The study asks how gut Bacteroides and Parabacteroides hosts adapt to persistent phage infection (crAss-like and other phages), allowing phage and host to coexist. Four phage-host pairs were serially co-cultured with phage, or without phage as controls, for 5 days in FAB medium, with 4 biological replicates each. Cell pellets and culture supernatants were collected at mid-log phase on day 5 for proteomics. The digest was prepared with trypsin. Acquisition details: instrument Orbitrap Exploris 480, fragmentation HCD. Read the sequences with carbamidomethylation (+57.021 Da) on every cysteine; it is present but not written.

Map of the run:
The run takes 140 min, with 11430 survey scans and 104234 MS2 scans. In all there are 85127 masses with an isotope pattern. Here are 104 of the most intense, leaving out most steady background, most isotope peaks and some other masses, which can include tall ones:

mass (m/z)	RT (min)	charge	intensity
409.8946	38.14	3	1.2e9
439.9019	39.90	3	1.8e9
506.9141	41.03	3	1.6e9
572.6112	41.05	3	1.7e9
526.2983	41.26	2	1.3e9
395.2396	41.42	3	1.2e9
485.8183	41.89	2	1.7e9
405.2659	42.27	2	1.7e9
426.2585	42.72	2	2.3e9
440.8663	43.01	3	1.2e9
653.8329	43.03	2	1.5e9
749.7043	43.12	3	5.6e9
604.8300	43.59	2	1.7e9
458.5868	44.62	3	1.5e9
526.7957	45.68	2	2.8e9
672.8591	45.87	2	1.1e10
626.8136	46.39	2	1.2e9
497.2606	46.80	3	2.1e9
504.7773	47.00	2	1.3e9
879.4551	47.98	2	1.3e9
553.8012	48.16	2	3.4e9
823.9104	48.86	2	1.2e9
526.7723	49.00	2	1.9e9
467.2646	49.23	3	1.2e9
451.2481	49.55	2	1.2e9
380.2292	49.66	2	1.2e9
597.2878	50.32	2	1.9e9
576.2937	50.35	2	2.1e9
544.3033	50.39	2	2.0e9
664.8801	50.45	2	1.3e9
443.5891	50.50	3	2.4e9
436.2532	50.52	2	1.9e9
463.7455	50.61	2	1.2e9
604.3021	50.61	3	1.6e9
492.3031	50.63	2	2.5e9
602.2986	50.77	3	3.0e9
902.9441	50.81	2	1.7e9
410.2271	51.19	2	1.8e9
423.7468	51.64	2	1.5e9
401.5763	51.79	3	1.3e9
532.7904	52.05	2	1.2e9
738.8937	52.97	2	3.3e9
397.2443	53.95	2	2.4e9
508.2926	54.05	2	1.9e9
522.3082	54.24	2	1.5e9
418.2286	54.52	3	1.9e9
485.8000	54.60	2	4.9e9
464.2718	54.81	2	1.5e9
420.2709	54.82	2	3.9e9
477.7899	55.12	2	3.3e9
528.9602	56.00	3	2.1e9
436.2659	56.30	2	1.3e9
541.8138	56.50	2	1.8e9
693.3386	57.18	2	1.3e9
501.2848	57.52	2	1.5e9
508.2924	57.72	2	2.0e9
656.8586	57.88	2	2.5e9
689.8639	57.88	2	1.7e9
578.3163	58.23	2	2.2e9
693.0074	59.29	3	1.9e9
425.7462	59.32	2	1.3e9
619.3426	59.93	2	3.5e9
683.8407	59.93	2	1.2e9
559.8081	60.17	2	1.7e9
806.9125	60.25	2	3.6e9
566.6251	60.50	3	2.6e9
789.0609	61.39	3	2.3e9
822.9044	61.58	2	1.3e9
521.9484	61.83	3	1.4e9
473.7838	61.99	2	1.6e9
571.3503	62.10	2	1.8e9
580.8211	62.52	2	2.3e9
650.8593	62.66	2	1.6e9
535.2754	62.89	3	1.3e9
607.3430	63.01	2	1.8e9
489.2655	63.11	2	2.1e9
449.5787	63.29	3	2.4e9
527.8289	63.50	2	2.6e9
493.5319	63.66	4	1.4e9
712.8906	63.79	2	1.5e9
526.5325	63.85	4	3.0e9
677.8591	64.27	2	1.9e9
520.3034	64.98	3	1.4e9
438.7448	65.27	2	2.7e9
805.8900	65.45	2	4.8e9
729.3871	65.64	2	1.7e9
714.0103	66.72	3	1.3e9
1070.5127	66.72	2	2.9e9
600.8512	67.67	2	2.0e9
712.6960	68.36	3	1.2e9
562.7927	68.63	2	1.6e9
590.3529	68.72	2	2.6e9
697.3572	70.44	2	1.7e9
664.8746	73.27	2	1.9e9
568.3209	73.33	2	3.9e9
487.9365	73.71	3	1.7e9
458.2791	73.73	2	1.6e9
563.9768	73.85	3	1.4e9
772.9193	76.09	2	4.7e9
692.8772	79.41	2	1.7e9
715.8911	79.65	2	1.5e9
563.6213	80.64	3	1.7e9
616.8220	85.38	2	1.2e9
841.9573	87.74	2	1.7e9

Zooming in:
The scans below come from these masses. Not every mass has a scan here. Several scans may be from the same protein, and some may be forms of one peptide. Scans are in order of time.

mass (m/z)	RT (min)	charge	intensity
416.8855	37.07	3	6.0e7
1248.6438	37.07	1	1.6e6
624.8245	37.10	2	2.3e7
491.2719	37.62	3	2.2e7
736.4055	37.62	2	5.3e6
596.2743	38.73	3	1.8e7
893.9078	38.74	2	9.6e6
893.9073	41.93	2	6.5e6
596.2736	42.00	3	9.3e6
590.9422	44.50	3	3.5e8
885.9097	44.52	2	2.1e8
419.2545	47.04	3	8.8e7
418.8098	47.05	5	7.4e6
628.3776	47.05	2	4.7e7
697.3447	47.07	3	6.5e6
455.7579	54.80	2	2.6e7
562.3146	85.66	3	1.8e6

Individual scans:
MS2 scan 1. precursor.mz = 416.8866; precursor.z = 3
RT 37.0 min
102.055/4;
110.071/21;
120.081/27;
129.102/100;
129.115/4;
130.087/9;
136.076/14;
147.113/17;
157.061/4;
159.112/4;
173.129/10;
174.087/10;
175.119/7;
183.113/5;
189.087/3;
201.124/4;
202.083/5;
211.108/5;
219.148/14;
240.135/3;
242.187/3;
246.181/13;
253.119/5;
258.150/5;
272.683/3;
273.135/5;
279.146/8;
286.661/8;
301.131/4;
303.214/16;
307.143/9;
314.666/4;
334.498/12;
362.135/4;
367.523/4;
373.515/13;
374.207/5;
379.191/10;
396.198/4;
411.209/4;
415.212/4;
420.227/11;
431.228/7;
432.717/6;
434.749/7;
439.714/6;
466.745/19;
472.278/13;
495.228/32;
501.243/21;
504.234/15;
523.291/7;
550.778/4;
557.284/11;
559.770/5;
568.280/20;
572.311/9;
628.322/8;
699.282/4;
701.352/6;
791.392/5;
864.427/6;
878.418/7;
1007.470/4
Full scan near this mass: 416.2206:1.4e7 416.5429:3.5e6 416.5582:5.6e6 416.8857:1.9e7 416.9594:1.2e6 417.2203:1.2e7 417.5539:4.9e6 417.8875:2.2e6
Annotated peaks: y1 147.113; y2 307.143; y3 420.227; y4 557.284; y4++ 279.146; y5 628.322; y5++ 314.666; y6 791.392; y6++ 396.198; y7 878.418; y7++ 439.714; y8 1007.470; y8++ 504.234; y9++ 568.280; y9+++ 379.191; b2 242.187; b7++ 415.212; y1-H2O 129.102; y1-NH3 130.087; y8-H2O++ 495.228; y9-NH3++ 559.770; parent-NH3+++ 411.209; imm. E 102.055; imm. H 110.071; imm. Y 136.076
Peptide: LKESYAHLCK (firm, 99%)
Source protein: Malate dehydrogenase (DWX27_13825, A0A3E4KWU2, Bacteroides intestinalis)

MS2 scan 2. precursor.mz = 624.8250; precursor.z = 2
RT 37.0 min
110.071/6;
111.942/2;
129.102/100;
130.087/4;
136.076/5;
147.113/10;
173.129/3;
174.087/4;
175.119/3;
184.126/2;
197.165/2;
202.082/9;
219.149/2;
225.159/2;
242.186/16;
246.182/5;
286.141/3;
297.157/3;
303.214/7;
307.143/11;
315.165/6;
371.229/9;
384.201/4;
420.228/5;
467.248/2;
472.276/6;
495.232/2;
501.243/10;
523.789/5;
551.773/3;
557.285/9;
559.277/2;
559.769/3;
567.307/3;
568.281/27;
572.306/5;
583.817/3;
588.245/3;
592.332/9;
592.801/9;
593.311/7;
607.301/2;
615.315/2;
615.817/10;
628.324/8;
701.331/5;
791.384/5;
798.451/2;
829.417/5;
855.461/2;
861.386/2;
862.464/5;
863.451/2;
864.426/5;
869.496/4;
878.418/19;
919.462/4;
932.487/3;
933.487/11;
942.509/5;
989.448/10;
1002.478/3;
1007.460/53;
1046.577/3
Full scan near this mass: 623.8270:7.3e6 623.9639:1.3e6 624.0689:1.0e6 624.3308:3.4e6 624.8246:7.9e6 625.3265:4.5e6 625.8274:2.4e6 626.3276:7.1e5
The same neutral mass as scan 1, at another charge and at about the same time. The peaks in common include scan 1's y2, y3, y4, y5, y6, y7, y8 and y9++.
Annotated peaks: y1 147.113; y2 307.143; y3 420.228; y4 557.285; y5 628.324; y6 791.384; y7 878.418; y8 1007.460; y9++ 568.281; b2 242.186; b3 371.229; b7 829.417; b8 942.509; b9++ 551.773; y1-H2O 129.102; y1-NH3 130.087; y7-NH3 861.386; y8-H2O 989.448; y8-H2O++ 495.232; y9-H2O++ 559.277; y9-NH3++ 559.769; b2-NH3 225.159; parent-H2O++ 615.817; imm. H 110.071; imm. Y 136.076
Peptide: LKESYAHLCK (firm, 99%)
Source protein: Malate dehydrogenase (DWX27_13825, A0A3E4KWU2, Bacteroides intestinalis)

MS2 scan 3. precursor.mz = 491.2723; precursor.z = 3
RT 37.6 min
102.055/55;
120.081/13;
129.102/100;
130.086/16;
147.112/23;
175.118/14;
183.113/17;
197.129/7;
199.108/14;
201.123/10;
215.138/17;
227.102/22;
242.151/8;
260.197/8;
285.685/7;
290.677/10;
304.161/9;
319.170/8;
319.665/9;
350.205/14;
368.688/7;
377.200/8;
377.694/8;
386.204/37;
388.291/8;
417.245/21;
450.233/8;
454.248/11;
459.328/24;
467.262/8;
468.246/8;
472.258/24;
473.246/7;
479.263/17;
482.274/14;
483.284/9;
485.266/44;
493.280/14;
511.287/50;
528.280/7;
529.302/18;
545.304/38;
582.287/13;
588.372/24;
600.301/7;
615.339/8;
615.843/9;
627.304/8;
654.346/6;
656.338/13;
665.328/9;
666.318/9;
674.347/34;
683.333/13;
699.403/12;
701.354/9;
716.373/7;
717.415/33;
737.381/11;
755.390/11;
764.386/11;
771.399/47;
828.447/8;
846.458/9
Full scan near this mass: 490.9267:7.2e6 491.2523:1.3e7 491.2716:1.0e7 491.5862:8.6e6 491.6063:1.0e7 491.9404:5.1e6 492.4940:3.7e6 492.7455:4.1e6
Annotated peaks: y1 147.112; y2 260.197; y3 388.291; y4 459.328; y5 588.372; y6 717.415; y7 846.458; y8++ 472.258; y11++ 615.339; b5 529.302; b7 755.390; y1-H2O 129.102; y1-NH3 130.086; y5-H2O++ 285.685; y6-H2O 699.403; y6-H2O++ 350.205; y7-H2O 828.447; b5-H2O 511.287; b7-H2O 737.381; b12-H2O++ 654.346; a1 102.055; a2 215.138; parent-H2O+++ 485.266; y11++ iso1 615.843
Peptide: ELKGTPEEEAKLK (firm, 99%)
Source protein: Malate dehydrogenase (DWX27_13825, A0A3E4KWU2, Bacteroides intestinalis)

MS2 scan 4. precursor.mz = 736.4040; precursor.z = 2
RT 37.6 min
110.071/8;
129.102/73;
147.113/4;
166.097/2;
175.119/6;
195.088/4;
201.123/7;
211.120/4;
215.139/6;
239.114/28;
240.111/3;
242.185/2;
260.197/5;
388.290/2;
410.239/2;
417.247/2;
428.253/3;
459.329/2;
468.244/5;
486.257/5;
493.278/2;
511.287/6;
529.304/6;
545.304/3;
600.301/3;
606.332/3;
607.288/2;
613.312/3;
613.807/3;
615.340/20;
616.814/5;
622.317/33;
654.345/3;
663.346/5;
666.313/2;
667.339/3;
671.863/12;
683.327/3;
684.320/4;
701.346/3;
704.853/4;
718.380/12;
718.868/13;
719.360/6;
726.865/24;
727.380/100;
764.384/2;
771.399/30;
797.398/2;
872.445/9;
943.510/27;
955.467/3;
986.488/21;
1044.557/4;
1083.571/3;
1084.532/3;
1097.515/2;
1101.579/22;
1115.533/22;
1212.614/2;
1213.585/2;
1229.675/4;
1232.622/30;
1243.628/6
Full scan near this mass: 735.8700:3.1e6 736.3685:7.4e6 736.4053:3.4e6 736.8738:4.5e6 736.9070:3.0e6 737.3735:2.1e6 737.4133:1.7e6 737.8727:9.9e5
Same neutral mass as scan 3, at another charge and at about the same time. Recurring here: scan 3's y1, y2, y3, y4 and y11++.
Annotated peaks: y1 147.113; y2 260.197; y3 388.290; y4 459.329; y8 943.510; y9 1044.557; y10 1101.579; y11 1229.675; y11++ 615.340; b4 428.253; b11 1212.614; b12++ 663.346; y1-H2O 129.102; y2-H2O 242.185; y10-H2O 1083.571; y11-H2O++ 606.332; b4-H2O 410.239; b5-H2O 511.287; b12-H2O++ 654.345; a2 215.139; int. PEEEAK 684.320
Peptide: ELKGTPEEEAKLK (firm, 99%)
Source protein: Malate dehydrogenase (DWX27_13825, A0A3E4KWU2, Bacteroides intestinalis)

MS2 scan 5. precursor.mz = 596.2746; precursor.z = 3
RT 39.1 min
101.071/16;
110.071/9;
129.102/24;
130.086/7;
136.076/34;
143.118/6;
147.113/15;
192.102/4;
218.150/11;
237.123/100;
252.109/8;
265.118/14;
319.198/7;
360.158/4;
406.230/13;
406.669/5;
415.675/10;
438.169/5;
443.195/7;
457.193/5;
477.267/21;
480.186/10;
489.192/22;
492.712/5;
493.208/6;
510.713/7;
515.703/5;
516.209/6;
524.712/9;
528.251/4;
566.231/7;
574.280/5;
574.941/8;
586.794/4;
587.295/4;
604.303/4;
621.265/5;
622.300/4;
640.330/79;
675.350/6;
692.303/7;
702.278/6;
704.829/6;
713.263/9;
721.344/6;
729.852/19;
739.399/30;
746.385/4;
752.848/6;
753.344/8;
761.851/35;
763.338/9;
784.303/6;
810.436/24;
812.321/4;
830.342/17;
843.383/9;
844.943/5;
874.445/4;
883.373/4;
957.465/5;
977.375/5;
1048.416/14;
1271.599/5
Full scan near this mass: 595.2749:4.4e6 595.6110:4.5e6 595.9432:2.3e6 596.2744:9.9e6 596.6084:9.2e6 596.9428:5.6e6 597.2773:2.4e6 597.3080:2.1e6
Annotated peaks: y1 147.113; y2 218.150; y3 319.198; y4 406.230; y5 477.267; y6 640.330; y7 739.399; y8 810.436; y9 957.465; y12 1271.599; y13++ 704.829; y15++ 761.851; y16++ 843.383; b2 265.118; b7 702.278; b8 830.342; b8++ 415.675; b9 977.375; b9++ 489.192; b10 1048.416; b10++ 524.712; y1-H2O 129.102; y1-NH3 130.086; y15-CH4SO++ 729.852; y15-H2O++ 752.848; y15-NH3++ 753.344; b8-H2O++ 406.669; b9-H2O++ 480.186; b10-H2O++ 515.703; a2 237.123; parent-CH4SO+++ 574.941; int. GGH 252.109; imm. Q 101.071; imm. H 110.071; imm. Y 136.076; b10-H2O++ iso1 516.209
Peptide: TYGGHGEQM[+15.9949]AVYASTAK (firm, 99%)
Source protein: Malate dehydrogenase (DWX27_13825, A0A3E4KWU2, Bacteroides intestinalis)
Probable co-eluting peptide: KNTPYAAQM[+15.9949]AAQDCAK, charge 3, m/z 595.28; its peaks: y4 493.208; y5 621.265; b6 675.350; y6 692.303; b7 746.385; y7 763.338; b8 874.445

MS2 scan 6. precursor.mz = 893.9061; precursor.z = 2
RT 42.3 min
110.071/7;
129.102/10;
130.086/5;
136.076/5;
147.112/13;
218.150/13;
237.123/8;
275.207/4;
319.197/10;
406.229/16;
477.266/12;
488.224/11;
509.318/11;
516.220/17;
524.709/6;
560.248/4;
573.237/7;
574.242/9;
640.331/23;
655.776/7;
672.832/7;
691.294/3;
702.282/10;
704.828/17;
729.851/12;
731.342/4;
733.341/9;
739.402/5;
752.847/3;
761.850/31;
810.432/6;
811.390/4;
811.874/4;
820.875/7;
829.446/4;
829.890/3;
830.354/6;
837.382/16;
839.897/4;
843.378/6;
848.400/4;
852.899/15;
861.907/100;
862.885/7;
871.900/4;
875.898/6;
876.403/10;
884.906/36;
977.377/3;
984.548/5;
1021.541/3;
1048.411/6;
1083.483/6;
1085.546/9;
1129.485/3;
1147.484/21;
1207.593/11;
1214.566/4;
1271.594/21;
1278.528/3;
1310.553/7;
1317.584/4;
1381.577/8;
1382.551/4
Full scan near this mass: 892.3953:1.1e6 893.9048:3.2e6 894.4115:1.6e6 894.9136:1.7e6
The same neutral mass as scan 5, at another charge, but 3 min later. Shared peaks include scan 5's y5, y6, y7, y8, y12, y13++, y15++ and y16++.
Annotated peaks: y1 147.112; y2 218.150; y3 319.197; y4 406.229; y5 477.266; y6 640.331; y7 739.402; y8 810.432; y11 1214.566; y12 1271.594; y13++ 704.828; y14++ 733.341; y15++ 761.850; y16++ 843.378; b5 516.220; b6 573.237; b7 702.282; b9 977.377; b10 1048.411; b10++ 524.709; b11 1147.484; b11++ 574.242; b12 1310.553; b12++ 655.776; b13 1381.577; b13++ 691.294; y1-H2O 129.102; y1-NH3 130.086; y12-CH4SO 1207.593; y13-CH4SO++ 672.832; y15-CH4SO++ 729.851; y15-H2O++ 752.847; b11-CH4SO 1083.483; b11-H2O 1129.485; b13-CH4SO 1317.584; a2 237.123; a5 488.224; parent-CH4SO++ 861.907; parent-H2O++ 884.906; imm. H 110.071; imm. Y 136.076
Peptide: TYGGHGEQM[+15.9949]AVYASTAK (firm, 99%)
Source protein: Malate dehydrogenase (DWX27_13825, A0A3E4KWU2, Bacteroides intestinalis)

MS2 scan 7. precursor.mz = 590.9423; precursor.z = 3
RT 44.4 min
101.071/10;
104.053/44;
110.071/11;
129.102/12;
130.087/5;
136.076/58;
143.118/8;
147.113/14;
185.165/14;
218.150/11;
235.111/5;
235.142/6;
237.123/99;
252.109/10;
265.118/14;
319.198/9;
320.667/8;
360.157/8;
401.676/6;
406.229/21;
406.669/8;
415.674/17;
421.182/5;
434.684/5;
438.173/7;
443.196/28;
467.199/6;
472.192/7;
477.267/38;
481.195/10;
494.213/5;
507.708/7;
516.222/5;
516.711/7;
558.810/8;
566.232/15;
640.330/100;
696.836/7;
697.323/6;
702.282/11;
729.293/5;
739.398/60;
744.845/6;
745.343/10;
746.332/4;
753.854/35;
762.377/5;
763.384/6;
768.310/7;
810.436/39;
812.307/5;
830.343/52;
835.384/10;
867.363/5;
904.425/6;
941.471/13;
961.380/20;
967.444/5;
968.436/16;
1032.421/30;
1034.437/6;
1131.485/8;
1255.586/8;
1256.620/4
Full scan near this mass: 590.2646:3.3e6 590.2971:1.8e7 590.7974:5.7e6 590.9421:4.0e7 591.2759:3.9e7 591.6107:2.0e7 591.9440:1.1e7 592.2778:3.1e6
Against scan 6, the neutral mass is about 15.99 Da lighter. Recurring here: scan 6's y1, y2, y3, y4, y5, y6, y7 and y8. Shifted by that mass, divided by the ion's charge: that scan's b9 to 961.380, b10 to 1032.421, b10++ to 516.711, b11 to 1131.485, y12 to 1255.586.
Annotated peaks: y1 147.113; y2 218.150; y3 319.198; y4 406.229; y5 477.267; y6 640.330; y6++ 320.667; y7 739.398; y8 810.436; y9 941.471; y12 1255.586; y13++ 696.836; y15++ 753.854; y16++ 835.384; b2 265.118; b5 516.222; b7 702.282; b8 830.343; b8++ 415.674; b9 961.380; b9++ 481.195; b10 1032.421; b10++ 516.711; b11 1131.485; y1-H2O 129.102; y1-NH3 130.087; y15-H2O++ 744.845; y15-NH3++ 745.343; b8-H2O++ 406.669; b9-H2O++ 472.192; b10-H2O++ 507.708; a2 237.123; int. GGH 252.109; imm. Q 101.071; imm. M 104.053; imm. H 110.071; imm. Y 136.076
Peptide: TYGGHGEQMAVYASTAK (firm, 99%)
Source protein: Malate dehydrogenase (DWX27_13825, A0A3E4KWU2, Bacteroides intestinalis)

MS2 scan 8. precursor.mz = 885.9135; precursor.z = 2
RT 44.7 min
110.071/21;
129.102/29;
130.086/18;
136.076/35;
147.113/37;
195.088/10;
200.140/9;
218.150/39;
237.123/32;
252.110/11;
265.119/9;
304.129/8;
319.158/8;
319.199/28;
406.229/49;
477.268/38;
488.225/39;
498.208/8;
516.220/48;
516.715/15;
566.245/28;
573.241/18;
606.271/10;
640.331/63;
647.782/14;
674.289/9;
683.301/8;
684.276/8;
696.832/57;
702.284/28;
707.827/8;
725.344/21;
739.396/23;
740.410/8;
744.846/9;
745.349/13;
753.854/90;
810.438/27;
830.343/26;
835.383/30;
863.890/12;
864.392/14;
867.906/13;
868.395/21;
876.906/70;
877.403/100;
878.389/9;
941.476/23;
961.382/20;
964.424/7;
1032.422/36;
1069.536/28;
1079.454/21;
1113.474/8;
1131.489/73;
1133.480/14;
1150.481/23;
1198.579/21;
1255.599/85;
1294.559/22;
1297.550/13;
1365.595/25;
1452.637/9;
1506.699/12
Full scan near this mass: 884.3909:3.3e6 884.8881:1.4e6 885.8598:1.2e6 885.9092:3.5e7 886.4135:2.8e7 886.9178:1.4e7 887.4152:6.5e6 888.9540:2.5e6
Same neutral mass as scan 7, in a different charge state and at about the same time. Recurring here: that scan's y6, y7, y8, y9, y12, y13++, y15++ and y16++.
Annotated peaks: y1 147.113; y2 218.150; y3 319.199; y4 406.229; y5 477.268; y6 640.331; y7 739.396; y8 810.438; y9 941.476; y10 1069.536; y11 1198.579; y12 1255.599; y13++ 696.832; y14++ 725.344; y15 1506.699; y15++ 753.854; y16++ 835.383; b2 265.119; b5 516.220; b6 573.241; b7 702.284; b8 830.343; b9 961.382; b10 1032.422; b10++ 516.715; b11 1131.489; b11++ 566.245; b12 1294.559; b12++ 647.782; b13 1365.595; b13++ 683.301; y1-H2O 129.102; y1-NH3 130.086; y2-H2O 200.140; y15-H2O++ 744.846; y15-NH3++ 745.349; b3-H2O 304.129; b5-H2O 498.208; b7-H2O 684.276; b11-H2O 1113.474; b13-H2O++ 674.289; a2 237.123; a5 488.225; parent-H2O++ 876.906; parent-NH3++ 877.403; int. GH 195.088; int. GGH 252.110; imm. H 110.071; imm. Y 136.076
Peptide: TYGGHGEQMAVYASTAK (firm, 99%)
Source protein: Malate dehydrogenase (DWX27_13825, A0A3E4KWU2, Bacteroides intestinalis)

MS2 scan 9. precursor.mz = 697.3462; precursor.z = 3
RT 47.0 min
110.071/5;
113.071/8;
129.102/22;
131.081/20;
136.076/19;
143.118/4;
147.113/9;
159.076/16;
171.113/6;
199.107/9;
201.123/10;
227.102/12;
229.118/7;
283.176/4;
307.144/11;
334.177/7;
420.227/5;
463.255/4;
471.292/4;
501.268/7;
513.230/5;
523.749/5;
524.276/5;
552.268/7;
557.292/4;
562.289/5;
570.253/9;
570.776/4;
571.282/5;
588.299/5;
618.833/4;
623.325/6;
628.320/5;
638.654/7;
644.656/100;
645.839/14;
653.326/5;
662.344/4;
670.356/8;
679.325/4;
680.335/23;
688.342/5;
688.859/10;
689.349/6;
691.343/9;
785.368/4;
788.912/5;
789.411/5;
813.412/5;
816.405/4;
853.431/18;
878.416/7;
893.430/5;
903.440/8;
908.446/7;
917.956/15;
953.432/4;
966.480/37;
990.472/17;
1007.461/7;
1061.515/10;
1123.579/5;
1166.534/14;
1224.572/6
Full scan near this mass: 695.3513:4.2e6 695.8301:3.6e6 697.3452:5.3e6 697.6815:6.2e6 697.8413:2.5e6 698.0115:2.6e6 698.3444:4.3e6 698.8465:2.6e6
Against scan 1, this peptide measures about 841.38 Da heavier. Recurring here: that scan's y1, y2, y3, y4, y5, y7 and y8.
Annotated peaks: y1 147.113; y2 307.144; y3 420.227; y4 557.292; y5 628.320; y7 878.416; y8 1007.461; y13++ 788.912; y14++ 853.431; y15++ 917.956; y16++ 966.480; y16+++ 644.656; b2 159.076; y1-H2O 129.102; a2 131.081; parent-H2O+++ 691.343; imm. H 110.071; imm. Y 136.076; y13++ iso1 789.411
Peptide: GTPEEEAKLKESYAHLCK (firm, 99%)
Source protein: Malate dehydrogenase (DWX27_13825, A0A3E4KWU2, Bacteroides intestinalis)

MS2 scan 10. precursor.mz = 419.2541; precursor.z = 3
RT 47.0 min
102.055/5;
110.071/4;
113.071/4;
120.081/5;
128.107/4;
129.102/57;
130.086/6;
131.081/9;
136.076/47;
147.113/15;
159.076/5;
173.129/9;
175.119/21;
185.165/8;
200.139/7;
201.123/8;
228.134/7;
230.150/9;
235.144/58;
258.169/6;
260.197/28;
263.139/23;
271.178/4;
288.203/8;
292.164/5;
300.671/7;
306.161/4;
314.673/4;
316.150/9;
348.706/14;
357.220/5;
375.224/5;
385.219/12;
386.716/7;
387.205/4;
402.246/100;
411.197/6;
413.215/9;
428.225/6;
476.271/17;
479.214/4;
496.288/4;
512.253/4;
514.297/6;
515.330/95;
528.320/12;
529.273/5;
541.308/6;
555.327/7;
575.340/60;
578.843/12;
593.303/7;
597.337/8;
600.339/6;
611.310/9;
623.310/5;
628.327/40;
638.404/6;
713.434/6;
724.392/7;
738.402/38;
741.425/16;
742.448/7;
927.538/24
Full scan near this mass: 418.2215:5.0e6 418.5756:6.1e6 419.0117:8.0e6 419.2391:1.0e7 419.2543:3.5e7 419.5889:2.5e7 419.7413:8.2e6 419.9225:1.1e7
Annotated peaks: y1 175.119; y2 288.203; y3 402.246; y4 515.330; y4++ 258.169; y9 927.538; y10++ 528.320; y11++ 578.843; b2 201.123; b6 514.297; b7++ 314.673; b8 741.425; y2-NH3 271.178; y3-NH3 385.219; b6-H2O 496.288; b7-NH3 611.310; b7-NH3++ 306.161; b8-NH3 724.392; b10-NH3++ 476.271; a2 173.129; a8 713.434
Peptide: VTKGGANIINLR (firm, 99%)
Source protein: Malate dehydrogenase (DWX27_13825, A0A3E4KWU2, Bacteroides intestinalis)

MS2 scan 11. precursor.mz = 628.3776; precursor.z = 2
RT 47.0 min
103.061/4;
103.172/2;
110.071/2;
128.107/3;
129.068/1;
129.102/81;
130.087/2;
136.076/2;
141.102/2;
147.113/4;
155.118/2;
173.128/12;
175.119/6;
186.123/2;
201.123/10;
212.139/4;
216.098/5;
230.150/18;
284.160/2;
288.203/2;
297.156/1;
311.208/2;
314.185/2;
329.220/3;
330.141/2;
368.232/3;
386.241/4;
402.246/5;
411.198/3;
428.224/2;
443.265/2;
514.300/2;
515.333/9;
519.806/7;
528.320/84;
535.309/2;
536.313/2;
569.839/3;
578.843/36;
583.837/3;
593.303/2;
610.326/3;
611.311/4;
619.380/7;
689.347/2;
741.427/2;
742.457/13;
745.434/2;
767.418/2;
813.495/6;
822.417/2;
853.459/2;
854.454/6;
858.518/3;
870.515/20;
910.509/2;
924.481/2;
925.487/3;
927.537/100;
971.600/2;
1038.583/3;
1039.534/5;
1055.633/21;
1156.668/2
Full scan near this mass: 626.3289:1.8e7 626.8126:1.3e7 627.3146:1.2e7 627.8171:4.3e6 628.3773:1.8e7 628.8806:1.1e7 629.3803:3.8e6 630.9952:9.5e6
The same neutral mass as scan 10, at another charge and at about the same time. Shared peaks include that scan's b8, y1, y2, y3, y4, y9, y10++ and y11++.
Annotated peaks: y1 175.119; y2 288.203; y3 402.246; y4 515.333; y6 742.457; y7 813.495; y8 870.515; y9 927.537; y10 1055.633; y10++ 528.320; y11++ 578.843; b2 201.123; b3 329.220; b4 386.241; b5 443.265; b6 514.300; b8 741.427; y9-NH3 910.509; y10-NH3++ 519.806; y11-H2O++ 569.839; b3-H2O 311.208; b4-H2O 368.232; b7-H2O 610.326; b7-NH3 611.311; a2 173.128; int. GA 129.068; int. KG 186.123; int. TK-H2O 212.139; int. TK 230.150; int. KGGA 314.185
Peptide: VTKGGANIINLR (firm, 99%)
Source protein: Malate dehydrogenase (DWX27_13825, A0A3E4KWU2, Bacteroides intestinalis)

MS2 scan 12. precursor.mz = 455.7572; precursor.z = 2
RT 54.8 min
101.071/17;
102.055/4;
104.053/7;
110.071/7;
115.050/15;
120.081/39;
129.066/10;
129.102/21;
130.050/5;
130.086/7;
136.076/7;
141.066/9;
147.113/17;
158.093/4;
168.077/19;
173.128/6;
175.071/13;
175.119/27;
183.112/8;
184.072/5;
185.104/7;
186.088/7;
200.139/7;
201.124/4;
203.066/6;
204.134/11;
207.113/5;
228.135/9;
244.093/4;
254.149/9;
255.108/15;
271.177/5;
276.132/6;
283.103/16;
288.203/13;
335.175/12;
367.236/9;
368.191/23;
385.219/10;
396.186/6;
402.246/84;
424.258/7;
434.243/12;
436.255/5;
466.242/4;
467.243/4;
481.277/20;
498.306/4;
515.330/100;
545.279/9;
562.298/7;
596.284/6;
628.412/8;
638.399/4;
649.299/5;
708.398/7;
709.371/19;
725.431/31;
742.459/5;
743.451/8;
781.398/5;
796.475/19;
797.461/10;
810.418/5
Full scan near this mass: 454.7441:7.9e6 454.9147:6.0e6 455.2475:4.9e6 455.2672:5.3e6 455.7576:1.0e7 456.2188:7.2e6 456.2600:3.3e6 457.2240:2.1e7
Compared with scan 10, the neutral mass is about 345.24 Da lighter. The peaks in common include that scan's y1, y2, y3 and y4. Shifted by that mass: that scan's b8 to 396.186 (b5 here).
Annotated peaks: y1 175.119; y2 288.203; y3 402.246; y4 515.330; y5 628.412; y6 725.431; y7 796.475; b2 115.050; b3 186.088; b4 283.103; b5 396.186; y2-NH3 271.177; y3-NH3 385.219; y4-NH3 498.306; y6-NH3 708.398; b3-H2O 168.077; a3 158.093; a4 255.108; a5 368.191; int. GA-CO 101.071; int. GA 129.066; int. IN-CO 200.139; int. IN 228.135
Peptide: GGAN[-17.0265]IINLR (fair, 75%)
Source protein: Malate dehydrogenase (DWX27_13825, A0A3E4KWU2, Bacteroides intestinalis), if the peptide is right

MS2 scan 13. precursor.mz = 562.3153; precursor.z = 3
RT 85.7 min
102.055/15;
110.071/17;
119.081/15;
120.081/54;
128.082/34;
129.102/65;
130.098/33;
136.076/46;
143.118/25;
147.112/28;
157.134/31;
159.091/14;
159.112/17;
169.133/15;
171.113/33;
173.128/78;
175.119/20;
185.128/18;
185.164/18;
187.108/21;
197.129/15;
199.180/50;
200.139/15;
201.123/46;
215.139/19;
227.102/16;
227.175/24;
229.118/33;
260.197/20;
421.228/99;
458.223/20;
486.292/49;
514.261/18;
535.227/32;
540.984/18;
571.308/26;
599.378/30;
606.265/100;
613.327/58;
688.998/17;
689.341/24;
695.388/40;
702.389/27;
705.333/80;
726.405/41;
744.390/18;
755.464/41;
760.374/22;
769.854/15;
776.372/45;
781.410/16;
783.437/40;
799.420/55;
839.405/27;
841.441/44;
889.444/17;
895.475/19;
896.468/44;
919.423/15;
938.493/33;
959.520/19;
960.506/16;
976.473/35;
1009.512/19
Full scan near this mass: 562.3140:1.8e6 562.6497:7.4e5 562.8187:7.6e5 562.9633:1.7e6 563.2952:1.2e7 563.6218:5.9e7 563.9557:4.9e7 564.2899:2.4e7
Annotated peaks: y1 147.112; y2 260.197; y4 486.292; y5 599.378; y7 755.464; y9 959.520; b4 514.261; b5 613.327; b6 726.405; b7 783.437; y1-H2O 129.102; parent-CH4SO+++ 540.984; imm. E 102.055
Peptide: LRDEVIGM[+15.9949]GVLPEIK (firm, 99%)
Source protein: Malate dehydrogenase (DWX27_13825, A0A3E4KWU2, Bacteroides intestinalis)
Probable co-eluting peptide: LTQDILDLAVANNCK, charge 3, m/z 563.29; its peaks: b2 215.139; b4 458.223; y4 535.227; b5 571.308; y5 606.265; y6 705.333; y7 776.372; b7 799.420

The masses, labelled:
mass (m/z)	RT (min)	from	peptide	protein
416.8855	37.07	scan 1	LKESYAHLCK	Malate dehydrogenase (A0A3E4KWU2)
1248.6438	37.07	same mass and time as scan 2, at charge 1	LKESYAHLCK	Malate dehydrogenase (A0A3E4KWU2)
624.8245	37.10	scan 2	LKESYAHLCK	Malate dehydrogenase (A0A3E4KWU2)
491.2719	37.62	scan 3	ELKGTPEEEAKLK	Malate dehydrogenase (A0A3E4KWU2)
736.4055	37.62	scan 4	ELKGTPEEEAKLK	Malate dehydrogenase (A0A3E4KWU2)
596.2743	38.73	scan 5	TYGGHGEQM[+15.9949]AVYASTAK	Malate dehydrogenase (A0A3E4KWU2)
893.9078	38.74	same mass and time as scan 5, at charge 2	TYGGHGEQM[+15.9949]AVYASTAK	Malate dehydrogenase (A0A3E4KWU2)
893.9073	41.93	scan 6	TYGGHGEQM[+15.9949]AVYASTAK	Malate dehydrogenase (A0A3E4KWU2)
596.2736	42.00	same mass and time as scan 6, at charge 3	TYGGHGEQM[+15.9949]AVYASTAK	Malate dehydrogenase (A0A3E4KWU2)
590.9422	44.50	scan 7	TYGGHGEQMAVYASTAK	Malate dehydrogenase (A0A3E4KWU2)
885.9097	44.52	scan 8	TYGGHGEQMAVYASTAK	Malate dehydrogenase (A0A3E4KWU2)
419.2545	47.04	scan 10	VTKGGANIINLR	Malate dehydrogenase (A0A3E4KWU2)
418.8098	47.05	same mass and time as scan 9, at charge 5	GTPEEEAKLKESYAHLCK	Malate dehydrogenase (A0A3E4KWU2)
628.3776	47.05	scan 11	VTKGGANIINLR	Malate dehydrogenase (A0A3E4KWU2)
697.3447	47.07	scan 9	GTPEEEAKLKESYAHLCK	Malate dehydrogenase (A0A3E4KWU2)
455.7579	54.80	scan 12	GGAN[-17.0265]IINLR (uncertain)	Malate dehydrogenase (A0A3E4KWU2), if the peptide is right
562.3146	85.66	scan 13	LRDEVIGM[+15.9949]GVLPEIK	Malate dehydrogenase (A0A3E4KWU2)

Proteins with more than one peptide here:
- Scans 1, 2, 3, 4, 5, 6, 7, 8, 9, 10, 11 and 13: 6 peptides of Malate dehydrogenase (DWX27_13825, A0A3E4KWU2, Bacteroides intestinalis). These scans cover residues 176-192, 219-230 and 288-323 of its 333 residues. Scan 12 may belong here too.